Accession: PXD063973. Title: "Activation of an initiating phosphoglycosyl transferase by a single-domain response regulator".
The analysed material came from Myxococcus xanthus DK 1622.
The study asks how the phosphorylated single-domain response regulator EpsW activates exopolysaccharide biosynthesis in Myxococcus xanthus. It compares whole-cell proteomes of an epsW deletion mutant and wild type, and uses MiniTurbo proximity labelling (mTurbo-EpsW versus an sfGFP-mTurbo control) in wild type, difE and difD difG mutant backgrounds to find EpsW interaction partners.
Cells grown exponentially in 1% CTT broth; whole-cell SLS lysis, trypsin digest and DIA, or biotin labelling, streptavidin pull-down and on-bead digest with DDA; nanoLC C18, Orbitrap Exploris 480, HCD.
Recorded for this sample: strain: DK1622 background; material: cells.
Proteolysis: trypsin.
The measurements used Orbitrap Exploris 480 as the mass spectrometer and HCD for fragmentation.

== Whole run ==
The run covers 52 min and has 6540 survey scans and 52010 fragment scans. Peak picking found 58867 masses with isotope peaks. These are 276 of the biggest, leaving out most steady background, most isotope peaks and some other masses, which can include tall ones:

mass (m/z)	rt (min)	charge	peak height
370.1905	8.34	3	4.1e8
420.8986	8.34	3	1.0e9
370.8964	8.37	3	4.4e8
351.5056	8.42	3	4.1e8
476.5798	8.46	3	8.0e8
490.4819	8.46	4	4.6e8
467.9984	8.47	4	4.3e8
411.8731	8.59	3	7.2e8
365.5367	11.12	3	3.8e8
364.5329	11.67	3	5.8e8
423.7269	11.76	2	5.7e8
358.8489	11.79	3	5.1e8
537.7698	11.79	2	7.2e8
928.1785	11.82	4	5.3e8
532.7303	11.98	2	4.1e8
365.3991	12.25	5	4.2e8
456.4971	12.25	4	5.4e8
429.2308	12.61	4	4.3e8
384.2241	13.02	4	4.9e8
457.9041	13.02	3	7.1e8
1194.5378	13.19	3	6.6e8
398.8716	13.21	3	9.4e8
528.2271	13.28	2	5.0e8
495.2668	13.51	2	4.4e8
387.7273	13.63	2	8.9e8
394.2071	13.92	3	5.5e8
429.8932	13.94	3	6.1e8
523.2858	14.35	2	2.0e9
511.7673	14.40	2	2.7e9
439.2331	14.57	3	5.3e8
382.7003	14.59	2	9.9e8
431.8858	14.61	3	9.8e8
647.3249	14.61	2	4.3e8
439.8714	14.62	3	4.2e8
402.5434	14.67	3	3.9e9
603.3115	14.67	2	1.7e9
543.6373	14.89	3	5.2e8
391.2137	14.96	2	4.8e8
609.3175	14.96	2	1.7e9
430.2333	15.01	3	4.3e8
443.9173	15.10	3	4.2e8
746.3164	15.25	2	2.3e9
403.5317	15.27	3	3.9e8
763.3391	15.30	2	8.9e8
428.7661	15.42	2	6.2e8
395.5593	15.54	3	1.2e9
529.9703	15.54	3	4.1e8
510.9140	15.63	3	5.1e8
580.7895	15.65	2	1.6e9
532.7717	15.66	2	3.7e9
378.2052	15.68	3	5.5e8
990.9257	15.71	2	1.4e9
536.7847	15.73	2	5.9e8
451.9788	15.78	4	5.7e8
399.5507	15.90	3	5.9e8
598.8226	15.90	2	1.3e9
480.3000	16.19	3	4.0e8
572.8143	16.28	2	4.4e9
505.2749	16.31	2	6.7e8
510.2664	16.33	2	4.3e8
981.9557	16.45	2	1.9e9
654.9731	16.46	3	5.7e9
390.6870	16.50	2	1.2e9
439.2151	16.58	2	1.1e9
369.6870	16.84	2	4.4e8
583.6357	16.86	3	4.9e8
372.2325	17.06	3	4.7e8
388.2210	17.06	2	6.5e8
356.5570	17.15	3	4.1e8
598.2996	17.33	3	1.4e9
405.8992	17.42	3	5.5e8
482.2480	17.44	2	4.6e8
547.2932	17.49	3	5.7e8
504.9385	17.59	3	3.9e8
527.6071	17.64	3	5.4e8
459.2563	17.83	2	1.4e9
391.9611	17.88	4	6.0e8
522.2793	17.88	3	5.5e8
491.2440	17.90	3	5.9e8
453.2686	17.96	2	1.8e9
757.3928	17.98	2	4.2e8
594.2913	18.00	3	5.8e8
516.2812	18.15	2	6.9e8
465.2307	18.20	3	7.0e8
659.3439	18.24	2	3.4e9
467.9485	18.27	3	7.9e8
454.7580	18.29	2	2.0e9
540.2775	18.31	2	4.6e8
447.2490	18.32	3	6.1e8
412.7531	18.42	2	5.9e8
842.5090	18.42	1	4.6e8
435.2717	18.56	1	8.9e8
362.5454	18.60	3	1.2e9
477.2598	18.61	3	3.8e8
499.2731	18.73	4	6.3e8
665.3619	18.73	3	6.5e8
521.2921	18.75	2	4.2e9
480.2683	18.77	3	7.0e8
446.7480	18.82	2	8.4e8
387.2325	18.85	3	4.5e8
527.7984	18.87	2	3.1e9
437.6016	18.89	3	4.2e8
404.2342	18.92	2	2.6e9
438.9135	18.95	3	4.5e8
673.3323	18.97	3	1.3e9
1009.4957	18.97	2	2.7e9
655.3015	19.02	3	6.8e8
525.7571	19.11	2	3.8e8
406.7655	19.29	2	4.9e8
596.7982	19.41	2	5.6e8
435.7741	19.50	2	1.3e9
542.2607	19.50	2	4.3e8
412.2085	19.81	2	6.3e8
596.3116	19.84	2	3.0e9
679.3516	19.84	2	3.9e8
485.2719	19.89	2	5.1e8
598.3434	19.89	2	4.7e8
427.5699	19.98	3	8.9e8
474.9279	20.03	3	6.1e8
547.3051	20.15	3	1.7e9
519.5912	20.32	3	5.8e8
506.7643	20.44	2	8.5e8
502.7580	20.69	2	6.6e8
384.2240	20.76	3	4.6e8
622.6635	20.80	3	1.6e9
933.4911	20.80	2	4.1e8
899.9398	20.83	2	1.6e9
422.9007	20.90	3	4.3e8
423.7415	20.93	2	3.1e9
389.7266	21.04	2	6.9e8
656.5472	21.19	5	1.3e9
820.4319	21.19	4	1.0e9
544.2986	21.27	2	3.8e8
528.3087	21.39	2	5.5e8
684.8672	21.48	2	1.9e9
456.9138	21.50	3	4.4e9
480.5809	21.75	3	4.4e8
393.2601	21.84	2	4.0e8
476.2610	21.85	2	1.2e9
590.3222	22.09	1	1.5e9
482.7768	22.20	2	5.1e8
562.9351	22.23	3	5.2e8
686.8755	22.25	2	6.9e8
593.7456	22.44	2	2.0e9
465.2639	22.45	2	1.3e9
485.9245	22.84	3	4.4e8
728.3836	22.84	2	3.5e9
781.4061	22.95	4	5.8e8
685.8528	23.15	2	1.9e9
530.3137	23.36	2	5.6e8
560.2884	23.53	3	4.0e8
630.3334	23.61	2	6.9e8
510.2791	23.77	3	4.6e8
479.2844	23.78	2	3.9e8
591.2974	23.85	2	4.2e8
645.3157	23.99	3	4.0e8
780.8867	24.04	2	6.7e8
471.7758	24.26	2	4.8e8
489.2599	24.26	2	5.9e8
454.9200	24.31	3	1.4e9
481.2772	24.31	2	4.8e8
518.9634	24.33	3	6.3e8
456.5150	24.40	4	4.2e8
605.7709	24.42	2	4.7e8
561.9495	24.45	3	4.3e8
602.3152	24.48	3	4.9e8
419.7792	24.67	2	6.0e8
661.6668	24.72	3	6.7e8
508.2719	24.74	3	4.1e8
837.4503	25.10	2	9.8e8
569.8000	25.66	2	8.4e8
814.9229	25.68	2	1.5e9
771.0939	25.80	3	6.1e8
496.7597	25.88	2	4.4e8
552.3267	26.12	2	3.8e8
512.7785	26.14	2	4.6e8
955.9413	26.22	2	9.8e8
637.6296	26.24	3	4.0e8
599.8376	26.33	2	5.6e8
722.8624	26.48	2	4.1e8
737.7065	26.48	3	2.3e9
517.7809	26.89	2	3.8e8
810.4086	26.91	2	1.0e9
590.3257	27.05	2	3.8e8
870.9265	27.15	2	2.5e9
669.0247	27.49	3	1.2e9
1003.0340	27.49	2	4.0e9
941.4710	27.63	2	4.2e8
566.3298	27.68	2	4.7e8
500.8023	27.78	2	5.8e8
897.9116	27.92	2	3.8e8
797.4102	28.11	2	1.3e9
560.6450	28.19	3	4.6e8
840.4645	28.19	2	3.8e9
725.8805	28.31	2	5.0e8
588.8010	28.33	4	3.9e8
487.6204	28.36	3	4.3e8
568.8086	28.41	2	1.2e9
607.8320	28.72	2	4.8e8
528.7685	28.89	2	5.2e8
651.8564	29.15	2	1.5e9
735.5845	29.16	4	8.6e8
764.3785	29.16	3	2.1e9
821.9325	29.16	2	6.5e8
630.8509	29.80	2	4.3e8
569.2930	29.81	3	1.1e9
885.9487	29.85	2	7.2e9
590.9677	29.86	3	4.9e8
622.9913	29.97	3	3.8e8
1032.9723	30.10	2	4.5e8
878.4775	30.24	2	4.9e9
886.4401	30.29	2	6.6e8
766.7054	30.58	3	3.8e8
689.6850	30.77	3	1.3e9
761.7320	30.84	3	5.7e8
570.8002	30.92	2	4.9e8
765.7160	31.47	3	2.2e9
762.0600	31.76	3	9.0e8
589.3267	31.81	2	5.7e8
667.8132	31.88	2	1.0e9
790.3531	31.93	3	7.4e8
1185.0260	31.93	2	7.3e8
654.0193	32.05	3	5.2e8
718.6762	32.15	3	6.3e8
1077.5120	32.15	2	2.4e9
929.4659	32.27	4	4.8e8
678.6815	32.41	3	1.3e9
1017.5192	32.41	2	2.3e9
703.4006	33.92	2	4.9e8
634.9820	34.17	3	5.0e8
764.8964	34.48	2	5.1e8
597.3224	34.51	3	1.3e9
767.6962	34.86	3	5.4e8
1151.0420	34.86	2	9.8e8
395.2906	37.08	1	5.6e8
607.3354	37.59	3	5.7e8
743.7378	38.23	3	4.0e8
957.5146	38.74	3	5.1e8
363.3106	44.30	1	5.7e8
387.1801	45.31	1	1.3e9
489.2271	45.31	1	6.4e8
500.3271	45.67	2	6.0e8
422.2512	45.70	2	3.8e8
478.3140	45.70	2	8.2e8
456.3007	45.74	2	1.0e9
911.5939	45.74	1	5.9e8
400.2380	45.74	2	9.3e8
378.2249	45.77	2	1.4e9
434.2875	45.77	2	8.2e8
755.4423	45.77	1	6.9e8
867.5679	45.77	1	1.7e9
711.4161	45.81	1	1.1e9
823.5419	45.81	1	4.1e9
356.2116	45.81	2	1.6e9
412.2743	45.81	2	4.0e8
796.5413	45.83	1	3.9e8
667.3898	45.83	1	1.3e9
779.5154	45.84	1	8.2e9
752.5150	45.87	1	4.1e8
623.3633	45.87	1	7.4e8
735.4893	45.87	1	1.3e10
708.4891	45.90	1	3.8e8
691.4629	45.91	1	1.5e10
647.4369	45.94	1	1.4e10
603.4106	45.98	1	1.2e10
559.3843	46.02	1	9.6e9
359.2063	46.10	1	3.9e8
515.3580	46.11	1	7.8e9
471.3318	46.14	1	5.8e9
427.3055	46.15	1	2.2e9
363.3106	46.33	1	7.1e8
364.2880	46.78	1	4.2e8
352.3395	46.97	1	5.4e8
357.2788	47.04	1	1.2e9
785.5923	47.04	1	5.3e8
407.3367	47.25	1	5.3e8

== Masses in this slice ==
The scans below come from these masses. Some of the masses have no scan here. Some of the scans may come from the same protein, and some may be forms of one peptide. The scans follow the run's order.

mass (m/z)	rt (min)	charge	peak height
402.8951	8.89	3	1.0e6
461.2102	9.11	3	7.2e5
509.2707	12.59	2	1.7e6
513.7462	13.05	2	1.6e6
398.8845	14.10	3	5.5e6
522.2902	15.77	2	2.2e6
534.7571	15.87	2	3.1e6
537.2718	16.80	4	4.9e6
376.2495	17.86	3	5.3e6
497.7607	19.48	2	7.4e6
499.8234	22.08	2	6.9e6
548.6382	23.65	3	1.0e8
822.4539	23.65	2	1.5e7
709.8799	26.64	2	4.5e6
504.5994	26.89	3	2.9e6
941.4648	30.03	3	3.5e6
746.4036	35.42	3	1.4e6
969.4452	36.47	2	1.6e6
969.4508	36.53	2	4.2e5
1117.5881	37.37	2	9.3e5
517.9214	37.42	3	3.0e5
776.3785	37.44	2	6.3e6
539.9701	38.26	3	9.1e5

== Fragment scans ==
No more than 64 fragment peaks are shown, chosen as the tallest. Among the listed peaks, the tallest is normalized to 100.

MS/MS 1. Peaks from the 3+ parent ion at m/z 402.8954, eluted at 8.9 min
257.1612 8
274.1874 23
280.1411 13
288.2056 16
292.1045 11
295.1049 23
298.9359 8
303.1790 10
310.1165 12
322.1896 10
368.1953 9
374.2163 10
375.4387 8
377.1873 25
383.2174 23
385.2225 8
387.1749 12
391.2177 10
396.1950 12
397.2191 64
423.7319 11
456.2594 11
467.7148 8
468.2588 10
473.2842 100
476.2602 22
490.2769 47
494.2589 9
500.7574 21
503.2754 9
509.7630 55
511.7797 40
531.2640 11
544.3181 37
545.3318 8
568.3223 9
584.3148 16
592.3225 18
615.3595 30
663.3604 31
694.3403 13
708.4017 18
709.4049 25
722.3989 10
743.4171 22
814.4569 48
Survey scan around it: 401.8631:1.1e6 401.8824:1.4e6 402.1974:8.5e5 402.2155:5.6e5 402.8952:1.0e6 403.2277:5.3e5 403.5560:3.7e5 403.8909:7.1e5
Fragment matches: 274.1874 (y2); 473.2842 (y4); 544.3181 (y5); 615.3595 (y6); 743.4171 (y7); 814.4569 (y8); 476.2602 (y9++); 511.7797 (y10++); 568.3223 (y11++); 592.3225 (b6); 663.3604 (b7); 257.1612 (y2-NH3); 385.2225 (y3-NH3); 456.2594 (y4-NH3); 397.2191 (precursor-NH3+++); 280.1411 (int AHA); 322.1896 (int LAH)
Rank 1: ALAHAQAAAQVR
ID confidence: very high, 99%

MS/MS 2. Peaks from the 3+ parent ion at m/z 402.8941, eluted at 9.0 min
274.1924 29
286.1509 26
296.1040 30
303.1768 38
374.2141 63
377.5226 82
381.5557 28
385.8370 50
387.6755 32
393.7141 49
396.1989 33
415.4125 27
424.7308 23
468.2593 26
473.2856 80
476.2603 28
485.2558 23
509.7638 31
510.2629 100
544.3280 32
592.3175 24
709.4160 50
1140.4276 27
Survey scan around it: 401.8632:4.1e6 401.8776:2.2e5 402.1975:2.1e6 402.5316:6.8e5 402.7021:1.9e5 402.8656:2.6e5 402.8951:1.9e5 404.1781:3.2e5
Same precursor as scan 1 and at about the same time. Recurring here: scan 1's b6, y2, y4, y5 and y9++.
Fragment matches: 274.1924 (y2); 473.2856 (y4); 544.3280 (y5); 476.2603 (y9++); 592.3175 (b6)
Rank 1: ALAHAQAAAQVR
ID confidence: high, 90%

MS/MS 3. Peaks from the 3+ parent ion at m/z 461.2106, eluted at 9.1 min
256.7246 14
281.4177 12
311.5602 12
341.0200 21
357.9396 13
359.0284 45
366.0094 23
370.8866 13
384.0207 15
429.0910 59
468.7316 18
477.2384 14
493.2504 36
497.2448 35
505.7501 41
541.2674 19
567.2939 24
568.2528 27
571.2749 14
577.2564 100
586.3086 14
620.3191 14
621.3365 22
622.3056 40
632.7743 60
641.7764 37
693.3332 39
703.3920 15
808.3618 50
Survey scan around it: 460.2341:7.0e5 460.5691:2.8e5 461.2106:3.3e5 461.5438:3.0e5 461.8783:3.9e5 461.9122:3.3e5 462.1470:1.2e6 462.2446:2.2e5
Fragment matches: 493.2504 (y4); 622.3056 (y5); 693.3332 (y6); 808.3618 (y7); 468.7316 (y8++); 497.2448 (y9++); 577.2564 (y10++); 641.7764 (y11++); 568.2528 (y10-H2O++); 632.7743 (y11-H2O++)
Rank 1: VEC[Carbamidomethyl]GKDAEGNFR
ID confidence: very high, 99%

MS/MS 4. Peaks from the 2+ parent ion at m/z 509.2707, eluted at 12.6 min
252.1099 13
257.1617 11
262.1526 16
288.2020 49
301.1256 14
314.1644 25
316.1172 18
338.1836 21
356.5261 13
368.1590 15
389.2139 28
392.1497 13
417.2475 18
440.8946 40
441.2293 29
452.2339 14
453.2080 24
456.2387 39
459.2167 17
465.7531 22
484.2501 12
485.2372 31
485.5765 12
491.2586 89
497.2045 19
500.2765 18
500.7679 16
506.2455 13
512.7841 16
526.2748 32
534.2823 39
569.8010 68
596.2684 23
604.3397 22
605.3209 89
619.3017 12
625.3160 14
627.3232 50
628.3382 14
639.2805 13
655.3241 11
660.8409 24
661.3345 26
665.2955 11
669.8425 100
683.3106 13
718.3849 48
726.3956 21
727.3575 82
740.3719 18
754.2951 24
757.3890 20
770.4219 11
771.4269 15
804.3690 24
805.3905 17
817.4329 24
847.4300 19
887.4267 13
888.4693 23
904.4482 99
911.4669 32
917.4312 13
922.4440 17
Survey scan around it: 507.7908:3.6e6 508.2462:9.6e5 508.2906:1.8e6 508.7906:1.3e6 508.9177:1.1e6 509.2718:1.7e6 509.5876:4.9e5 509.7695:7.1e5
Fragment matches: 262.1526 (y2); 491.2586 (y4); 604.3397 (y5); 718.3849 (y6); 847.4300 (y7); 904.4482 (y8); 628.3382 (b6); 887.4267 (y8-NH3)
Rank 1: IGENITQSR
ID confidence: very high, 99%

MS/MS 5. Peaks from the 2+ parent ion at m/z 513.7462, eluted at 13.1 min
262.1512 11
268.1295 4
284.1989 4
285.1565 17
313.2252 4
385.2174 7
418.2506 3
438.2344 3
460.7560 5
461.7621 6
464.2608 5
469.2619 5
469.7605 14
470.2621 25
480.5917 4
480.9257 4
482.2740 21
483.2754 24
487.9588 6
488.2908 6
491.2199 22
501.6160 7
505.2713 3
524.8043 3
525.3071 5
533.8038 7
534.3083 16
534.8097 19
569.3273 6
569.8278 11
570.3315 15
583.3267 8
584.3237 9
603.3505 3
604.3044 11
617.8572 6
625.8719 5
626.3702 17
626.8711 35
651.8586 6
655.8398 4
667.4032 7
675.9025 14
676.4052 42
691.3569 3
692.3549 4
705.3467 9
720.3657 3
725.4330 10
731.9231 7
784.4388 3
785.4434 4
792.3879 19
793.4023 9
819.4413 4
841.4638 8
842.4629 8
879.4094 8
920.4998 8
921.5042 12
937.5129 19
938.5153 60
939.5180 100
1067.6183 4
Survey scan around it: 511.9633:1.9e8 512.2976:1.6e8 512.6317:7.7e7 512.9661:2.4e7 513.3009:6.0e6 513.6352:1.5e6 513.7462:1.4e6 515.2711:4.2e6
Fragment matches: 262.1512 (y2); 491.2199 (y5); 604.3044 (y6); 705.3467 (y7); 792.3879 (y8); 879.4094 (y9)
Rank 1: FSSTIGGDSR
ID confidence: high, 90%

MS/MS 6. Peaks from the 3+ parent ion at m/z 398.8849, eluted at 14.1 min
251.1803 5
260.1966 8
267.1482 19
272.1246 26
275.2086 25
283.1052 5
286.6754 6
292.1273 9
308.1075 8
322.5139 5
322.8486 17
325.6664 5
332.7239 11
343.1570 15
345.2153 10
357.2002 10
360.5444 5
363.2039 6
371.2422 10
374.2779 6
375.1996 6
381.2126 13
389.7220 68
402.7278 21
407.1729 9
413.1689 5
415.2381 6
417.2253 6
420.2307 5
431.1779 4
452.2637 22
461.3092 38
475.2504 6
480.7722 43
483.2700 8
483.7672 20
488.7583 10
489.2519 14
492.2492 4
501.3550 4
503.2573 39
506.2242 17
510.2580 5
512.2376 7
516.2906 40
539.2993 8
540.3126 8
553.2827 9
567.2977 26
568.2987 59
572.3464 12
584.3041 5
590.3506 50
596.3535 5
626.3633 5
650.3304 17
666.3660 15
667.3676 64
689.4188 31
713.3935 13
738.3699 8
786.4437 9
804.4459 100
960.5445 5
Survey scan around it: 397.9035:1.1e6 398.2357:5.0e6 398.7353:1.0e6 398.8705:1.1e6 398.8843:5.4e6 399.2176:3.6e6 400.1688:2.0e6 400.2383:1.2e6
Fragment matches: 275.2086 (y2); 374.2779 (y3); 461.3092 (y4); 590.3506 (y5); 689.4188 (y6); 345.2153 (y6++); 804.4459 (y7); 402.7278 (y7++); 452.2637 (y8++); 960.5445 (y9); 480.7722 (y9++); 516.2906 (y10++); 292.1273 (b3); 506.2242 (b5); 572.3464 (y5-H2O); 286.6754 (y5-H2O++); 786.4437 (y7-H2O); 272.1246 (int GVD); 431.1779 (int DVES)
Rank 1: YAGVDVESVKK
ID confidence: very high, 99%

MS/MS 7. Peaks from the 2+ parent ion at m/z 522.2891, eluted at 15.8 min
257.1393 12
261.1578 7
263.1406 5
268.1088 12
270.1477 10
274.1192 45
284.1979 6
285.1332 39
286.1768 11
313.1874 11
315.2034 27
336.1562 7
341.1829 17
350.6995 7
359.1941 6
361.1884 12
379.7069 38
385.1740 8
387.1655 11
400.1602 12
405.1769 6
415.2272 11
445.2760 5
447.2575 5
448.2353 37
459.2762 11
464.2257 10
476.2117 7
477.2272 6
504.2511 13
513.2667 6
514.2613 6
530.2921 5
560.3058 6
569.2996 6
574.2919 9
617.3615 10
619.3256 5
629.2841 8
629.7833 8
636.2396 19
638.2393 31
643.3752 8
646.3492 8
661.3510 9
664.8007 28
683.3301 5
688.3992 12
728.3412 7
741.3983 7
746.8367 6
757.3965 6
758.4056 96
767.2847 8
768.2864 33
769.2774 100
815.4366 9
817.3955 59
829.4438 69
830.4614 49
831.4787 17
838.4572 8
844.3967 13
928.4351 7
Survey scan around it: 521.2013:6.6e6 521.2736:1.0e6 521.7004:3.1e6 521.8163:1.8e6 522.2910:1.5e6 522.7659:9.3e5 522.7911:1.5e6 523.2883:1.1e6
Fragment matches: 261.1578 (y2); 445.2760 (y4); 560.3058 (y5); 661.3510 (y6); 758.4056 (y7); 379.7069 (y7++); 829.4438 (y8); 415.2272 (y8++); 286.1768 (b3); 270.1477 (int APT); 385.1740 (int APTD)
Rank 1: TIAPTDAINK
ID confidence: very high, 99%

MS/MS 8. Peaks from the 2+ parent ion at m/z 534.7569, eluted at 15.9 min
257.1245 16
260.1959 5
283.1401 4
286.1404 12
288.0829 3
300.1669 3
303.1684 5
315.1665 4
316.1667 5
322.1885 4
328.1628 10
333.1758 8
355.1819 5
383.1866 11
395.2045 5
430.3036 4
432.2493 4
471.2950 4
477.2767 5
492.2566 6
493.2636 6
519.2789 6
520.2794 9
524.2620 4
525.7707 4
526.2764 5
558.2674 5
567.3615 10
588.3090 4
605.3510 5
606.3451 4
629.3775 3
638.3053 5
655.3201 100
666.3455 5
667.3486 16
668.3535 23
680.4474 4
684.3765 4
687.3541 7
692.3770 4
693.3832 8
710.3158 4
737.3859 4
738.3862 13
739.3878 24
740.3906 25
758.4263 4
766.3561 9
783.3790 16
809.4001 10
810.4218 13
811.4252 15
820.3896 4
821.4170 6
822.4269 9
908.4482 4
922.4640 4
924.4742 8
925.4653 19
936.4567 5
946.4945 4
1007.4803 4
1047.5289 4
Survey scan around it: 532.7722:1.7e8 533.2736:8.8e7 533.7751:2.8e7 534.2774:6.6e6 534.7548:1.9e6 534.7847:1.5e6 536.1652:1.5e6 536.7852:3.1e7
Fragment matches: 395.2045 (y3); 558.2674 (y4); 655.3201 (y5); 328.1628 (y5++); 783.3790 (y6); 286.1404 (b3); 766.3561 (y6-NH3)
Rank 1: GDIQPYGYR
ID confidence: high, 95%

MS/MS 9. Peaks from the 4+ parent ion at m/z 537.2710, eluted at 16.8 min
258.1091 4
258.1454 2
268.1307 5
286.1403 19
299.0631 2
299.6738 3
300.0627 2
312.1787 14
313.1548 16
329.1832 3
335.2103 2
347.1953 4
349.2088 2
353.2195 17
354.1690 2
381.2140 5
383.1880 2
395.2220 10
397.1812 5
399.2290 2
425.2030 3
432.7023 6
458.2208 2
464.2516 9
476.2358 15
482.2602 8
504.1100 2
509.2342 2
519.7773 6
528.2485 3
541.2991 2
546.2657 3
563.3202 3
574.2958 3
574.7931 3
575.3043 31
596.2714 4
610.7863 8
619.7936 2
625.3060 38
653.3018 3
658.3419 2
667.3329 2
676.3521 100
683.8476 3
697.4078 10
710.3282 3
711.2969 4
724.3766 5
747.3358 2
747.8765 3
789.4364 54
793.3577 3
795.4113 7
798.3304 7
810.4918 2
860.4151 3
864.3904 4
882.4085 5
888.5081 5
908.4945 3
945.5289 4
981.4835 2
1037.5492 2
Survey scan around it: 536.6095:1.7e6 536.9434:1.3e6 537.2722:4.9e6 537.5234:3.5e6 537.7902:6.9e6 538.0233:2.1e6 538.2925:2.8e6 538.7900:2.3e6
Fragment matches: 312.1787 (y2); 528.2485 (y4); 625.3060 (y5); 313.1548 (y5++); 724.3766 (y6); 795.4113 (y7); 908.4945 (y8); 1037.5492 (y9); 653.3018 (b7); 710.3282 (b8); 882.4085 (b10); 981.4835 (b11); 619.7936 (b13++); 574.2958 (y10-H2O++); 574.7931 (y10-NH3++); 793.3577 (b9-H2O); 397.1812 (b9-H2O++); 864.3904 (b10-H2O); 432.7023 (b10-H2O++); 546.2657 (b12-H2O++); 610.7863 (b13-H2O++); 667.3329 (b14-H2O++); 329.1832 (int GTAV)
Rank 1: TAHGQGTGTAVQELAVPTDHR
ID confidence: very high, 99%
Likely interfering peptide: EGVITVEEAK/2 at m/z 537.79, with 286.1403 (b3); 347.1953 (y3); 476.2358 (y4); 575.3043 (y5); 676.3521 (y6); 789.4364 (y7); 888.5081 (y8); 945.5289 (y9)

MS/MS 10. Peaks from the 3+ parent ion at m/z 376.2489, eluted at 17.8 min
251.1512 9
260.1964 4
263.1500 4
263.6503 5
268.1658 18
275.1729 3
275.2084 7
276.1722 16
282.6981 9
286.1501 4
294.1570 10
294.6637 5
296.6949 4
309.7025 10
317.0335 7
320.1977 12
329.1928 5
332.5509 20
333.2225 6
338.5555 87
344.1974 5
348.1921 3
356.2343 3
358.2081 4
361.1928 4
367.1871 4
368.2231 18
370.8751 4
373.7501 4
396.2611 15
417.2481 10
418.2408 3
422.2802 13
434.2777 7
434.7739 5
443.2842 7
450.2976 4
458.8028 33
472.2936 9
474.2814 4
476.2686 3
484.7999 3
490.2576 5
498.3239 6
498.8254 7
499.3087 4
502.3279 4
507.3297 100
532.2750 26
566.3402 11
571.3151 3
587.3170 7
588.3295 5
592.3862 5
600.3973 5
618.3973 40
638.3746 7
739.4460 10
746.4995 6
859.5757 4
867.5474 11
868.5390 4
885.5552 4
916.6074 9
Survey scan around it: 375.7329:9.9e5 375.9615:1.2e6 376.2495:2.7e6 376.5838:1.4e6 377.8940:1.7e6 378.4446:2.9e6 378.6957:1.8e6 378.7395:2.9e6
Fragment matches: 275.2084 (y2); 422.2802 (y3); 618.3973 (y5); 309.7025 (y5++); 746.4995 (y6); 373.7501 (y6++); 859.5757 (y7); 916.6074 (y8); 458.8028 (y8++); 507.3297 (y9++); 338.5555 (y9+++); 268.1658 (b3); 344.1974 (int PVF); 396.2611 (int PGLK); 472.2936 (int KPVF); 592.3862 (int PGLKPV)
Rank 1: IPGLKPVFKK
ID confidence: very high, 99%

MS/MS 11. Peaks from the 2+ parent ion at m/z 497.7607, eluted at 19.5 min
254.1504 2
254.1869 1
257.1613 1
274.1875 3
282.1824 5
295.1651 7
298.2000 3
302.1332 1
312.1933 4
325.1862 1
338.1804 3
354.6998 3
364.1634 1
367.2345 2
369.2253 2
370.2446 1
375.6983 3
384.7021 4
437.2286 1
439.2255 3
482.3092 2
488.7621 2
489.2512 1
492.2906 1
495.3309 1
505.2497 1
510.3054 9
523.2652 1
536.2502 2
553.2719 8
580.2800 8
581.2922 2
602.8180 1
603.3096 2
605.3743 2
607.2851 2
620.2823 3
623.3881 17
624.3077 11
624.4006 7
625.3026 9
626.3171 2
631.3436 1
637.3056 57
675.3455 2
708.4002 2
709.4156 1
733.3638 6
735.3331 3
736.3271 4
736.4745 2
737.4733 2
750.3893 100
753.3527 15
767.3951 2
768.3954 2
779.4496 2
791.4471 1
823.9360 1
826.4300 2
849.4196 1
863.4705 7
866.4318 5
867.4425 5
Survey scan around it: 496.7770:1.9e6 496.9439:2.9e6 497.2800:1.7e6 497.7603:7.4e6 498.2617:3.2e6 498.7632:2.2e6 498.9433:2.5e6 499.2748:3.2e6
Fragment matches: 523.2652 (y4); 580.2800 (y5); 637.3056 (y6); 750.3893 (y7); 375.6983 (y7++); 863.4705 (y8); 505.2497 (y4-H2O); 620.2823 (y6-NH3); 733.3638 (y7-NH3); 488.7621 (precursor-H2O++); 489.2512 (precursor-NH3++)
Rank 1: MILGGNYAR
ID confidence: very high, 99%
Likely interfering peptide: AGKGPVLLEANTYR/3 at m/z 496.94, with 257.1613 (b3); 338.1804 (y2); 510.3054 (b6); 553.2719 (y4); 623.3881 (b7); 624.3077 (y5); 736.4745 (b8); 753.3527 (y6); 866.4318 (y7)

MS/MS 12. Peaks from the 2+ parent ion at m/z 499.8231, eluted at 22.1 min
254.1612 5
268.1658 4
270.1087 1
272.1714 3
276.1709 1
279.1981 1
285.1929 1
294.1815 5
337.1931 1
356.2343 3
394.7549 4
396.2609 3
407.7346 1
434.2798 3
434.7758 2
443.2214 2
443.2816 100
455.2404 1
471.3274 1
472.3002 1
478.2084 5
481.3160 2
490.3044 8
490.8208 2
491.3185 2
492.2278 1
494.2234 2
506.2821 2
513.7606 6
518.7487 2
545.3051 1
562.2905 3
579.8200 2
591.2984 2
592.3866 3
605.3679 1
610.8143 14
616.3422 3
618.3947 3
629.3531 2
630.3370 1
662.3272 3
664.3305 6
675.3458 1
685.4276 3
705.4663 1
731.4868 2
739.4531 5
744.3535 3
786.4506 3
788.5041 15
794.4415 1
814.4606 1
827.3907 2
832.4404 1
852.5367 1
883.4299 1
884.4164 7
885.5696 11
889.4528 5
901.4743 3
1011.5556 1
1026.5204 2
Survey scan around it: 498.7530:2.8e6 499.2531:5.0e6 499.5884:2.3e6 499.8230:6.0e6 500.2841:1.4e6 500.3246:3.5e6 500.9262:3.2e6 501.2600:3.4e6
Against scan 10, the neutral mass is about 128.09 Da lighter. Shared peaks include that scan's b3. Moved by the same mass: that scan's y3 to 294.1815 (y2 here), y5 to 490.3044 (y4 here), y6 to 618.3947 (y5 here), y7 to 731.4868 (y6 here), y8 to 788.5041 (y7 here).
Fragment matches: 294.1815 (y2); 490.3044 (y4); 618.3947 (y5); 731.4868 (y6); 788.5041 (y7); 394.7549 (y7++); 443.2816 (y8++); 268.1658 (b3); 705.4663 (b7); 852.5367 (b8); 276.1709 (y2-H2O); 490.8208 (precursor-H2O++); 396.2609 (int PGLK); 592.3866 (int PGLKPV)
Rank 1: IPGLKPVFK
ID confidence: very high, 99%
Likely interfering peptide: FGAPPHGGIALGMDR/3 at m/z 499.25, with 478.2084 (y4); 662.3272 (y6); 832.4404 (y8); 889.4528 (y9); 1026.5204 (y10)

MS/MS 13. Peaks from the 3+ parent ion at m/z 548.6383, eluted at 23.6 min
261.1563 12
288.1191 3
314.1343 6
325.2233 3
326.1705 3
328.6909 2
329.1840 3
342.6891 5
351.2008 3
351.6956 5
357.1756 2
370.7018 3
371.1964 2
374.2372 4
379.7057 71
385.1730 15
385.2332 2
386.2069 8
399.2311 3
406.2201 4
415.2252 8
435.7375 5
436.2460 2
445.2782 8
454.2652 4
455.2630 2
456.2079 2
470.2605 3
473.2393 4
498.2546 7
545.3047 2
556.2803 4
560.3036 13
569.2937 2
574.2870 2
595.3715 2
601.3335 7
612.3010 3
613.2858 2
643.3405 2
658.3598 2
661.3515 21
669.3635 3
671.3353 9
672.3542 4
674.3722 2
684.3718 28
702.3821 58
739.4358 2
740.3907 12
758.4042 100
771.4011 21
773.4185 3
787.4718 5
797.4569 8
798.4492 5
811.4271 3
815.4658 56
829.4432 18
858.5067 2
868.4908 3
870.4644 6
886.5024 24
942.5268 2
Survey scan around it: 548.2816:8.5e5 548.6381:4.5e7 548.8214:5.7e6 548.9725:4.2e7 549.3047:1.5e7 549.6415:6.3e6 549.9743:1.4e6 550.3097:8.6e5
Against scan 7, the neutral mass is about 600.33 Da heavier. Recurring here: scan 7's y2, y4, y5, y6, y7, y7++, y8 and y8++. Shifted by that mass: scan 7's b3 to 886.5024 (b8 here).
Fragment matches: 261.1563 (y2); 374.2372 (y3); 445.2782 (y4); 560.3036 (y5); 661.3515 (y6); 758.4042 (y7); 379.7057 (y7++); 829.4432 (y8); 415.2252 (y8++); 942.5268 (y9); 325.2233 (b3); 454.2652 (b4); 601.3335 (b5); 702.3821 (b6); 351.6956 (b6++); 815.4658 (b7); 886.5024 (b8); 643.3405 (y6-H2O); 740.3907 (y7-H2O); 370.7018 (y7-H2O++); 371.1964 (y7-NH3++); 811.4271 (y8-H2O); 406.2201 (y8-H2O++); 684.3718 (b6-H2O); 342.6891 (b6-H2O++); 797.4569 (b7-H2O); 399.2311 (b7-H2O++); 868.4908 (b8-H2O); 787.4718 (a7); 858.5067 (a8); 288.1191 (int TDA); 314.1343 (int PTD); 326.1705 (int PVE); 385.1730 (int APTD); 473.2393 (int PVEF); 498.2546 (int PTDAI); 574.2870 (int PVEFT); 612.3010 (int PTDAIN)
Rank 1: KPVEFTIAPTDAINK
ID confidence: very high, 99%

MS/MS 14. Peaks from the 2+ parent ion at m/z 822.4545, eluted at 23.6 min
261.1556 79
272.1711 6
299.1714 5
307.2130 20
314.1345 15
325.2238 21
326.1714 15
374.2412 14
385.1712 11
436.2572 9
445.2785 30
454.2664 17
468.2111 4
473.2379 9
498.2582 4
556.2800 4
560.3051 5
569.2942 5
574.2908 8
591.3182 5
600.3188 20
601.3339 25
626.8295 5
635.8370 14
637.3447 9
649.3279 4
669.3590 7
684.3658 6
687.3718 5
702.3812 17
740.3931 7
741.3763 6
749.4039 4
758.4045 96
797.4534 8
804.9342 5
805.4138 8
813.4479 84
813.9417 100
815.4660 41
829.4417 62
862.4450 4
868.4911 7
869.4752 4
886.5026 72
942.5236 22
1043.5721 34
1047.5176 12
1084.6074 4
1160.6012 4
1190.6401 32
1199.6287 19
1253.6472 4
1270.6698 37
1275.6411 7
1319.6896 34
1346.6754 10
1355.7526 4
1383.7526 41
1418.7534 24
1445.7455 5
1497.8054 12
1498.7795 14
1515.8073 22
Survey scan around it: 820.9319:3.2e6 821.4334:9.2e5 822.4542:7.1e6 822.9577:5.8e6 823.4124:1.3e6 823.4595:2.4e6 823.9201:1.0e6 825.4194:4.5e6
Same neutral mass as scan 13, at another charge and at about the same time. Recurring here: that scan's b8, y2, y3, y4, y5, y7, y8 and y9.
Fragment matches: 261.1556 (y2); 374.2412 (y3); 445.2785 (y4); 560.3051 (y5); 758.4045 (y7); 829.4417 (y8); 942.5236 (y9); 1043.5721 (y10); 1190.6401 (y11); 1319.6896 (y12); 1418.7534 (y13); 1515.8073 (y14); 325.2238 (b3); 454.2664 (b4); 601.3339 (b5); 702.3812 (b6); 815.4660 (b7); 886.5026 (b8); 1084.6074 (b10); 1199.6287 (b11); 600.3188 (b11++); 1270.6698 (b12); 635.8370 (b12++); 1383.7526 (b13); 1497.8054 (b14); 749.4039 (b14++); 740.3931 (y7-H2O); 741.3763 (y7-NH3); 1498.7795 (y14-NH3); 307.2130 (b3-H2O); 436.2572 (b4-H2O); 684.3658 (b6-H2O); 797.4534 (b7-H2O); 868.4911 (b8-H2O); 869.4752 (b8-NH3); 591.3182 (b11-H2O++); 1253.6472 (b12-NH3); 626.8295 (b12-H2O++); 1355.7526 (a13); 813.4479 (precursor-H2O++); 813.9417 (precursor-NH3++); 299.1714 (int AIN); 314.1345 (int PTD); 326.1714 (int PVE); 385.1712 (int APTD); 473.2379 (int PVEF); 498.2582 (int PTDAI); 574.2908 (int PVEFT); 687.3718 (int PVEFTI)
Rank 1: KPVEFTIAPTDAINK
ID confidence: very high, 99%

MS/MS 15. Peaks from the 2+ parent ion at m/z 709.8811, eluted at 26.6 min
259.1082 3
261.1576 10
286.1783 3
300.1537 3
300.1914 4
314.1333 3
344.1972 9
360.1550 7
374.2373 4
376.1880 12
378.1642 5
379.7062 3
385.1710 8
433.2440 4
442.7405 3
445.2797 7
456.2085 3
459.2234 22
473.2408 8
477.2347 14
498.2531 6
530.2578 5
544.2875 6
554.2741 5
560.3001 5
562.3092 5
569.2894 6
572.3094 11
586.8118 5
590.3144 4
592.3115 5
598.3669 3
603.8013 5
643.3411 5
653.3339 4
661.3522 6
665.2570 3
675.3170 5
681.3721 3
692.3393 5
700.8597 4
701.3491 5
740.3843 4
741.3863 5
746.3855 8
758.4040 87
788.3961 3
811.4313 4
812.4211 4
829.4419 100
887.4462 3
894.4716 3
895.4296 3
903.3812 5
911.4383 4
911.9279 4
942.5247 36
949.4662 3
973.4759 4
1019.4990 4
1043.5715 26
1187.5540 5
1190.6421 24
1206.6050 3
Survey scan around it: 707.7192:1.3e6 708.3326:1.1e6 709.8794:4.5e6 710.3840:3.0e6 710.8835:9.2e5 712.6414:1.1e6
Against scan 13, this peptide measures about 225.15 Da lighter. Shared peaks include that scan's y2, y3, y4, y5, y7++, y8 and y9. Shifted by that mass: that scan's b5 to 376.1880 (b3 here), b6 to 477.2347 (b4 here), b7 to 590.3144 (b5 here), b8 to 661.3522 (b6 here).
Fragment matches: 261.1576 (y2); 374.2373 (y3); 445.2797 (y4); 560.3001 (y5); 379.7062 (y7++); 829.4419 (y8); 942.5247 (y9); 1043.5715 (y10); 1190.6421 (y11); 376.1880 (b3); 477.2347 (b4); 590.3144 (b5); 661.3522 (b6); 758.4040 (b7); 741.3863 (y7-NH3); 811.4313 (y8-H2O); 812.4211 (y8-NH3); 586.8118 (y11-H2O++); 459.2234 (b4-H2O); 572.3094 (b5-H2O); 643.3411 (b6-H2O); 740.3843 (b7-H2O); 286.1783 (int TIA); 300.1537 (int DAI); 314.1333 (int PTD); 360.1550 (int EFT-H2O); 378.1642 (int EFT); 385.1710 (int APTD); 433.2440 (int FTIA); 498.2531 (int PTDAI)
Rank 1: VEFTIAPTDAINK
ID confidence: very high, 99%

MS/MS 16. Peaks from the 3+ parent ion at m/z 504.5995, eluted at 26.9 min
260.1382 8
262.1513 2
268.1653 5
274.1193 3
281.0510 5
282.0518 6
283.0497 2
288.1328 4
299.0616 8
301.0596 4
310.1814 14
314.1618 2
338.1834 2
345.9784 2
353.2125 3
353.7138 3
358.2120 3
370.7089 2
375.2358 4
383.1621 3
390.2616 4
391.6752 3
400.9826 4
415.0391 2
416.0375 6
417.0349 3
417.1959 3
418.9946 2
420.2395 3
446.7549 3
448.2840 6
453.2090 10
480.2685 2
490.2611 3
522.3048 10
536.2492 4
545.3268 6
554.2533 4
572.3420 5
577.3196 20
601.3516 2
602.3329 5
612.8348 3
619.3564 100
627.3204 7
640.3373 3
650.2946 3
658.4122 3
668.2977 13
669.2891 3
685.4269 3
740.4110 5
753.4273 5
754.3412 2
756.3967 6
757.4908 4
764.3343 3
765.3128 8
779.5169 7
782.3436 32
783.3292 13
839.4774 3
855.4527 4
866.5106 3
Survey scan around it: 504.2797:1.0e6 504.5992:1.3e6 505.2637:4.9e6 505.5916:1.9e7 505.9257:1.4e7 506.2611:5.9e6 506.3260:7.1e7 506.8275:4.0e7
Fragment matches: 640.3373 (y5); 753.4273 (y6); 866.5106 (y7); 612.8348 (y11++); 288.1328 (b2); 260.1382 (a2); 756.3967 (precursor++)
Rank 1: TWTDAALLDHLQK
ID confidence: high, 90%
Likely interfering peptide: HSLDTNNIPFLSR/3 at m/z 505.26, with 262.1513 (y2); 338.1834 (b3); 375.2358 (y3); 453.2090 (b4); 522.3048 (y4); 619.3564 (y5); 668.2977 (b6); 782.3436 (b7)

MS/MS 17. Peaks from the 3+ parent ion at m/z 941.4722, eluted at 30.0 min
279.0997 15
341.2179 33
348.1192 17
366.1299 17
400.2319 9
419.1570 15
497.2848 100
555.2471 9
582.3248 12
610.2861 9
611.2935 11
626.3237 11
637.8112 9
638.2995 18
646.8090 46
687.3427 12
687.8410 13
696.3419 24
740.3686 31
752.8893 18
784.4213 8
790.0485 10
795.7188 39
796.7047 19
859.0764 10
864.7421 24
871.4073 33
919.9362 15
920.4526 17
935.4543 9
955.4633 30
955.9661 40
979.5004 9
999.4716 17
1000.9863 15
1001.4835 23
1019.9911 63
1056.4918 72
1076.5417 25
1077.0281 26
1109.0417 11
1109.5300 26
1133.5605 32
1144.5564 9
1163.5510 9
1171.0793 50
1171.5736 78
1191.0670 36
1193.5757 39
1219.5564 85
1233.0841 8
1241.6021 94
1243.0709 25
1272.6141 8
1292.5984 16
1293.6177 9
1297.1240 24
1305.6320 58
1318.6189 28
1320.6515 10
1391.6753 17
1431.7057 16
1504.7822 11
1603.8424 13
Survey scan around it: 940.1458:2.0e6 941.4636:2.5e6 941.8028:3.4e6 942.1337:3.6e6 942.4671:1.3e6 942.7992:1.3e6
Fragment matches: 611.2935 (y10++); 1318.6189 (y11); 1431.7057 (y12); 1292.5984 (b12); 646.8090 (b12++); 1391.6753 (b13); 696.3419 (b13++); 1504.7822 (b14); 752.8893 (b14++); 637.8112 (b12-H2O++); 638.2995 (b12-NH3++); 687.3427 (b13-H2O++); 687.8410 (b13-NH3++); 935.4543 (precursor-H2O+++)
Rank 1: EAQAMARVSHPNVIPIFDVDVWGDR
ID confidence: very low, 30%

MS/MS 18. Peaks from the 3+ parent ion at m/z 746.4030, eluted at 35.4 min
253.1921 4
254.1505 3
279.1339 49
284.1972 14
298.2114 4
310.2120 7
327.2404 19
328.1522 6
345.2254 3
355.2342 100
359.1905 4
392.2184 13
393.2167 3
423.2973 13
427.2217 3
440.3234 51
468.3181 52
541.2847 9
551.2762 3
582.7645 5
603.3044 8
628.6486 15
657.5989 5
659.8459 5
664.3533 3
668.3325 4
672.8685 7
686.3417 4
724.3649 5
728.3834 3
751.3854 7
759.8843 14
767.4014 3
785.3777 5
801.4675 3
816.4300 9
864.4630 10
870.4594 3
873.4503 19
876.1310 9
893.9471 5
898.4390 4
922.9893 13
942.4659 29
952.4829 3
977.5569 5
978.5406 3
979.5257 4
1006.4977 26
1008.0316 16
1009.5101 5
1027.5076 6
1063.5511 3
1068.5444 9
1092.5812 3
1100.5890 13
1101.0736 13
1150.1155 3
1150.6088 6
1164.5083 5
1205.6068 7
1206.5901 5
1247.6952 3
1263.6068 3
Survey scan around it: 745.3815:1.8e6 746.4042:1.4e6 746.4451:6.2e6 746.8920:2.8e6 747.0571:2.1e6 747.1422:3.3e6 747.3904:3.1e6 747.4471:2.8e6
Fragment matches: no ion series assigned
Rank 1: unassigned
Several fragments fit a peptide of similar m/z: ITGSPTEVGQGLVNLAELHGLLEDHAASR/4 at m/z 746.89, with 359.1905 (b4); 541.2847 (y5); 898.4390 (y8); 1027.5076 (b11); 1068.5444 (y10); 1205.6068 (y11)

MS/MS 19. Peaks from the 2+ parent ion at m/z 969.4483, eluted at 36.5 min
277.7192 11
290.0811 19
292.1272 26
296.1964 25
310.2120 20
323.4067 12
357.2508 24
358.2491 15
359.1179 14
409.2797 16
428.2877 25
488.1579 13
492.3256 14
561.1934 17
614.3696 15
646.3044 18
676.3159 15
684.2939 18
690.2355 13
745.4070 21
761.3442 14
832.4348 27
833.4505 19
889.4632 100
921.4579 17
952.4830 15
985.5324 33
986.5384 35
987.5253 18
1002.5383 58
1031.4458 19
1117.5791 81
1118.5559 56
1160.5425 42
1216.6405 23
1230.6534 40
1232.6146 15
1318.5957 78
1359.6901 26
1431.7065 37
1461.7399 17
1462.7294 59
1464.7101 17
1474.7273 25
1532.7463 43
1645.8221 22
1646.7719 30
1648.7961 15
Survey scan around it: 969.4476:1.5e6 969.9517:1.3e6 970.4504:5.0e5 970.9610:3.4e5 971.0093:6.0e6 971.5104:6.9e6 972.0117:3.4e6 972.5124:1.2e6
Fragment matches: 357.2508 (y3); 428.2877 (y4); 614.3696 (y5); 745.4070 (y6); 832.4348 (y7); 889.4632 (y8); 1002.5383 (y9); 1117.5791 (y10); 1230.6534 (y11); 1359.6901 (y12); 1474.7273 (y13); 1646.7719 (y15); 292.1272 (b3); 985.5324 (y9-NH3); 561.1934 (b6-H2O); 690.2355 (b7-H2O); 1031.4458 (b10-H2O); 359.1179 (int AGDD); 986.5384 (y9-NH3 13C)
Rank 1: GYAGDDELDLGSMWALPK
ID confidence: very high, 99%

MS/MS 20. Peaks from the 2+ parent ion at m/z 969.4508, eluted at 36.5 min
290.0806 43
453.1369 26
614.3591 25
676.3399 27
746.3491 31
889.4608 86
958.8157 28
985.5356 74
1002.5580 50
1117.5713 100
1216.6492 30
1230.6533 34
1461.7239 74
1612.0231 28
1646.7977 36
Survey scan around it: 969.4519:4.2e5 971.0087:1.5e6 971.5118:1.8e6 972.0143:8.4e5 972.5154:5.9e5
The same precursor as scan 19 and at about the same time. The peaks in common include scan 19's y5, y8, y9, y10, y11 and y15.
Fragment matches: 614.3591 (y5); 889.4608 (y8); 1002.5580 (y9); 1117.5713 (y10); 1230.6533 (y11); 1646.7977 (y15); 985.5356 (y9-NH3)
Rank 1: GYAGDDELDLGSMWALPK
ID confidence: high, 90%

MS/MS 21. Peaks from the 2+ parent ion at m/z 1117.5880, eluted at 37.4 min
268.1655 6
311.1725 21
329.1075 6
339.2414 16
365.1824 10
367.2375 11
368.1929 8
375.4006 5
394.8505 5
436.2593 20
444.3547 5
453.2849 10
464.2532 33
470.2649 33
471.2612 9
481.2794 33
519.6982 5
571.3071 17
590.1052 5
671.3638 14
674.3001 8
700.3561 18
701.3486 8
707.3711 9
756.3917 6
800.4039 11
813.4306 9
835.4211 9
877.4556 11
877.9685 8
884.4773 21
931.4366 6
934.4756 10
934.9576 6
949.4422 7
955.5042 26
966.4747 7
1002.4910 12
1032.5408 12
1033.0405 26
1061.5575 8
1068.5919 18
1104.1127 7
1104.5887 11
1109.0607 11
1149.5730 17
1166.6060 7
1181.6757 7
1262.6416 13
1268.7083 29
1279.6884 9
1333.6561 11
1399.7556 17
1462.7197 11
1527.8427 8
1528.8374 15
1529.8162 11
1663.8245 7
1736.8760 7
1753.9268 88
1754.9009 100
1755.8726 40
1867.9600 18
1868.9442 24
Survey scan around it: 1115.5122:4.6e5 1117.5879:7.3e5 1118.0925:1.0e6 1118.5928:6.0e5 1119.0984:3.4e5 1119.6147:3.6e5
Fragment matches: 470.2649 (y4); 571.3071 (y5); 700.3561 (y6); 813.4306 (y7); 884.4773 (y8); 955.5042 (y9); 1068.5919 (y10); 1181.6757 (y11); 1268.7083 (y12); 1399.7556 (y13); 1753.9268 (y16); 877.4556 (y16++); 1867.9600 (y17); 934.4756 (y17++); 1032.5408 (y19++); 268.1655 (b3); 367.2375 (b4); 481.2794 (b5); 707.3711 (b7); 835.4211 (b8); 966.4747 (b9); 1166.6060 (b11); 1279.6884 (b12); 1736.8760 (y16-NH3); 464.2532 (b5-NH3); 949.4422 (b9-NH3); 1149.5730 (b11-NH3); 1262.6416 (b12-NH3); 1333.6561 (b13-NH3); 339.2414 (a4); 453.2849 (a5); 1109.0607 (precursor-NH3++); 311.1725 (int PVN); 368.1929 (int GPVN); 1033.0405 (y19++ 13C)
Rank 1: LGPVNPEQMSLLAAIETPEPK
ID confidence: very high, 99%

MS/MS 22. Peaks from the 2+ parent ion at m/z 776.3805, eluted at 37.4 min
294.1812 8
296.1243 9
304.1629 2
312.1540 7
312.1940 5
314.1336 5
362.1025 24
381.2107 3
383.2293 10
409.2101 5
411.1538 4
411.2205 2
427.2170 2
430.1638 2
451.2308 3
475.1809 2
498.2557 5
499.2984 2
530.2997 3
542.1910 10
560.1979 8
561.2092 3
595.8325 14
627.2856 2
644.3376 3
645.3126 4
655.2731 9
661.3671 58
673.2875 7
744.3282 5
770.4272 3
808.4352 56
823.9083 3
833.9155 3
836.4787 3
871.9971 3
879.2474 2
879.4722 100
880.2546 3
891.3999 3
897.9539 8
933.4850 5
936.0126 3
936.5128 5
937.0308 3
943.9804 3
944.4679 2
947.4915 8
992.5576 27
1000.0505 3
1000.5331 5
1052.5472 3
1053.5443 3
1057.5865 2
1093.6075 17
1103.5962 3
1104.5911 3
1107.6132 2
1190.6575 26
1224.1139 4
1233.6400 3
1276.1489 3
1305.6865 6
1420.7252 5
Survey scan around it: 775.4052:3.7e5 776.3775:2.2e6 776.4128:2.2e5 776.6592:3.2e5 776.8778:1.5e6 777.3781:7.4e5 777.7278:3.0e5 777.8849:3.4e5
Fragment matches: 304.1629 (y2); 451.2308 (y3); 661.3671 (y5); 808.4352 (y6); 879.4722 (y7); 992.5576 (y8); 1093.6075 (y9); 1190.6575 (y10); 595.8325 (y10++); 1305.6865 (y11); 1420.7252 (y12); 362.1025 (b3); 560.1979 (b5); 673.2875 (b6); 744.3282 (b7); 891.3999 (b8); 644.3376 (y5-NH3); 542.1910 (b5-H2O); 655.2731 (b6-H2O); 294.1812 (int PTI-H2O); 296.1243 (int DPT-H2O); 312.1940 (int PTI); 314.1336 (int DPT); 383.2293 (int PTIA); 427.2170 (int DPTI); 530.2997 (int PTIAF)
Rank 1: MDDPTIAFPLFER
ID confidence: very high, 99%

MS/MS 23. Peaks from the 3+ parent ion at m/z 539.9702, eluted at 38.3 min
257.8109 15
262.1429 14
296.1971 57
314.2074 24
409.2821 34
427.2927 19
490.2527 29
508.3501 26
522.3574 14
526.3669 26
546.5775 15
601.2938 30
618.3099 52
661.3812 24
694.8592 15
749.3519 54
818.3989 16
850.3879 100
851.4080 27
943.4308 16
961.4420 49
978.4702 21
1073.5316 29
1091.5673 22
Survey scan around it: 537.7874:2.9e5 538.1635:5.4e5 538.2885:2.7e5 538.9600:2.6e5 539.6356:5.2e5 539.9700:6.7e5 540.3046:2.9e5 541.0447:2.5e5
Fragment matches: 262.1429 (y2); 490.2527 (y4); 618.3099 (y5); 749.3519 (y6); 850.3879 (y7); 978.4702 (y8); 526.3669 (b5); 601.2938 (y5-NH3); 961.4420 (y8-NH3); 1073.5316 (y9-H2O); 508.3501 (b5-H2O); 296.1971 (int LVT-H2O); 314.2074 (int LVT); 427.2927 (int LVTL)
Rank 1: VLVTLLQTMQDLDK via the M+1 peak
ID confidence: very high, 98%

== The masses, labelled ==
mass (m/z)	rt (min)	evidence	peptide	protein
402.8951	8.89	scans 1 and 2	ALAHAQAAAQVR	Serine/threonine kinase family protein (Q1DG23)
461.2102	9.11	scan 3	VEC[Carbamidomethyl]GKDAEGNFR	Uncharacterized protein (Q1DCK1)
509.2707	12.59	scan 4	IGENITQSR	Uncharacterized protein (Q1DCK1)
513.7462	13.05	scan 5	FSSTIGGDSR	Iminophenyl-pyruvate dimer synthase domain-containing protein (Q1DBM5)
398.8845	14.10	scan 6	YAGVDVESVKK	Amidohydrolase family protein (Q1DG46)
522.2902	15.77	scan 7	TIAPTDAINK	acetyl-CoA C-acetyltransferase (Q1D5V0)
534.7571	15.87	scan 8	GDIQPYGYR	Amidohydrolase family protein (Q1DG46)
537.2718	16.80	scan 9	TAHGQGTGTAVQELAVPTDHR	Aspartokinase (Q1D2T9)
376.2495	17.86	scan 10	IPGLKPVFKK	acetyl-CoA C-acetyltransferase (Q1D5V0)
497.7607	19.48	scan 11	MILGGNYAR	Amidohydrolase family protein (Q1DG46)
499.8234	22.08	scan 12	IPGLKPVFK	acetyl-CoA C-acetyltransferase (Q1D5V0)
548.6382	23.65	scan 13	KPVEFTIAPTDAINK	acetyl-CoA C-acetyltransferase (Q1D5V0)
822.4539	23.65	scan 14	KPVEFTIAPTDAINK	acetyl-CoA C-acetyltransferase (Q1D5V0)
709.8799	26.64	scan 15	VEFTIAPTDAINK	acetyl-CoA C-acetyltransferase (Q1D5V0)
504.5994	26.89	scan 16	TWTDAALLDHLQK	Iminophenyl-pyruvate dimer synthase domain-containing protein (Q1DBM5)
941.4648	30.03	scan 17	EAQAMARVSHPNVIPIFDVDVWGDR (only a guess)	Serine/threonine kinase family protein (Q1DG23), if the peptide is right
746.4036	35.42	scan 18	unassigned	-
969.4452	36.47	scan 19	GYAGDDELDLGSMWALPK	Iminophenyl-pyruvate dimer synthase domain-containing protein (Q1DBM5)
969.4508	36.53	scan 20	GYAGDDELDLGSMWALPK	Iminophenyl-pyruvate dimer synthase domain-containing protein (Q1DBM5)
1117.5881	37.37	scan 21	LGPVNPEQMSLLAAIETPEPK	Iminophenyl-pyruvate dimer synthase domain-containing protein (Q1DBM5)
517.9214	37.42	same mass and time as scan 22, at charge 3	MDDPTIAFPLFER	Amidohydrolase family protein (Q1DG46)
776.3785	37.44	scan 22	MDDPTIAFPLFER	Amidohydrolase family protein (Q1DG46)
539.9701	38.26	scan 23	VLVTLLQTMQDLDK via the M+1 peak	acetyl-CoA C-acetyltransferase (Q1D5V0)

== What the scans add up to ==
- Scans 3 and 4: 2 peptides of Uncharacterized protein (MXAN_1365, Q1DCK1). These scans cover residues 1172-1180 and 1238-1249 of its 1494 residues.
- Scans 5, 16, 19, 20 and 21: 4 peptides of Iminophenyl-pyruvate dimer synthase domain-containing protein (MXAN_1697, Q1DBM5). These scans cover residues 5-17, 124-144, 203-212 and 304-321 of its 335 residues.
- Scans 6, 8, 11 and 22: 4 peptides of Amidohydrolase family protein (MXAN_0094, Q1DG46). These scans cover residues 158-170, 312-331 and 345-353 of its 358 residues.
- Scans 7, 10, 12, 13, 14, 15 and 23: 6 peptides of acetyl-CoA C-acetyltransferase (MXAN_3791, Q1D5V0). These scans cover residues 230-239, 286-300 and 359-372 of its 393 residues.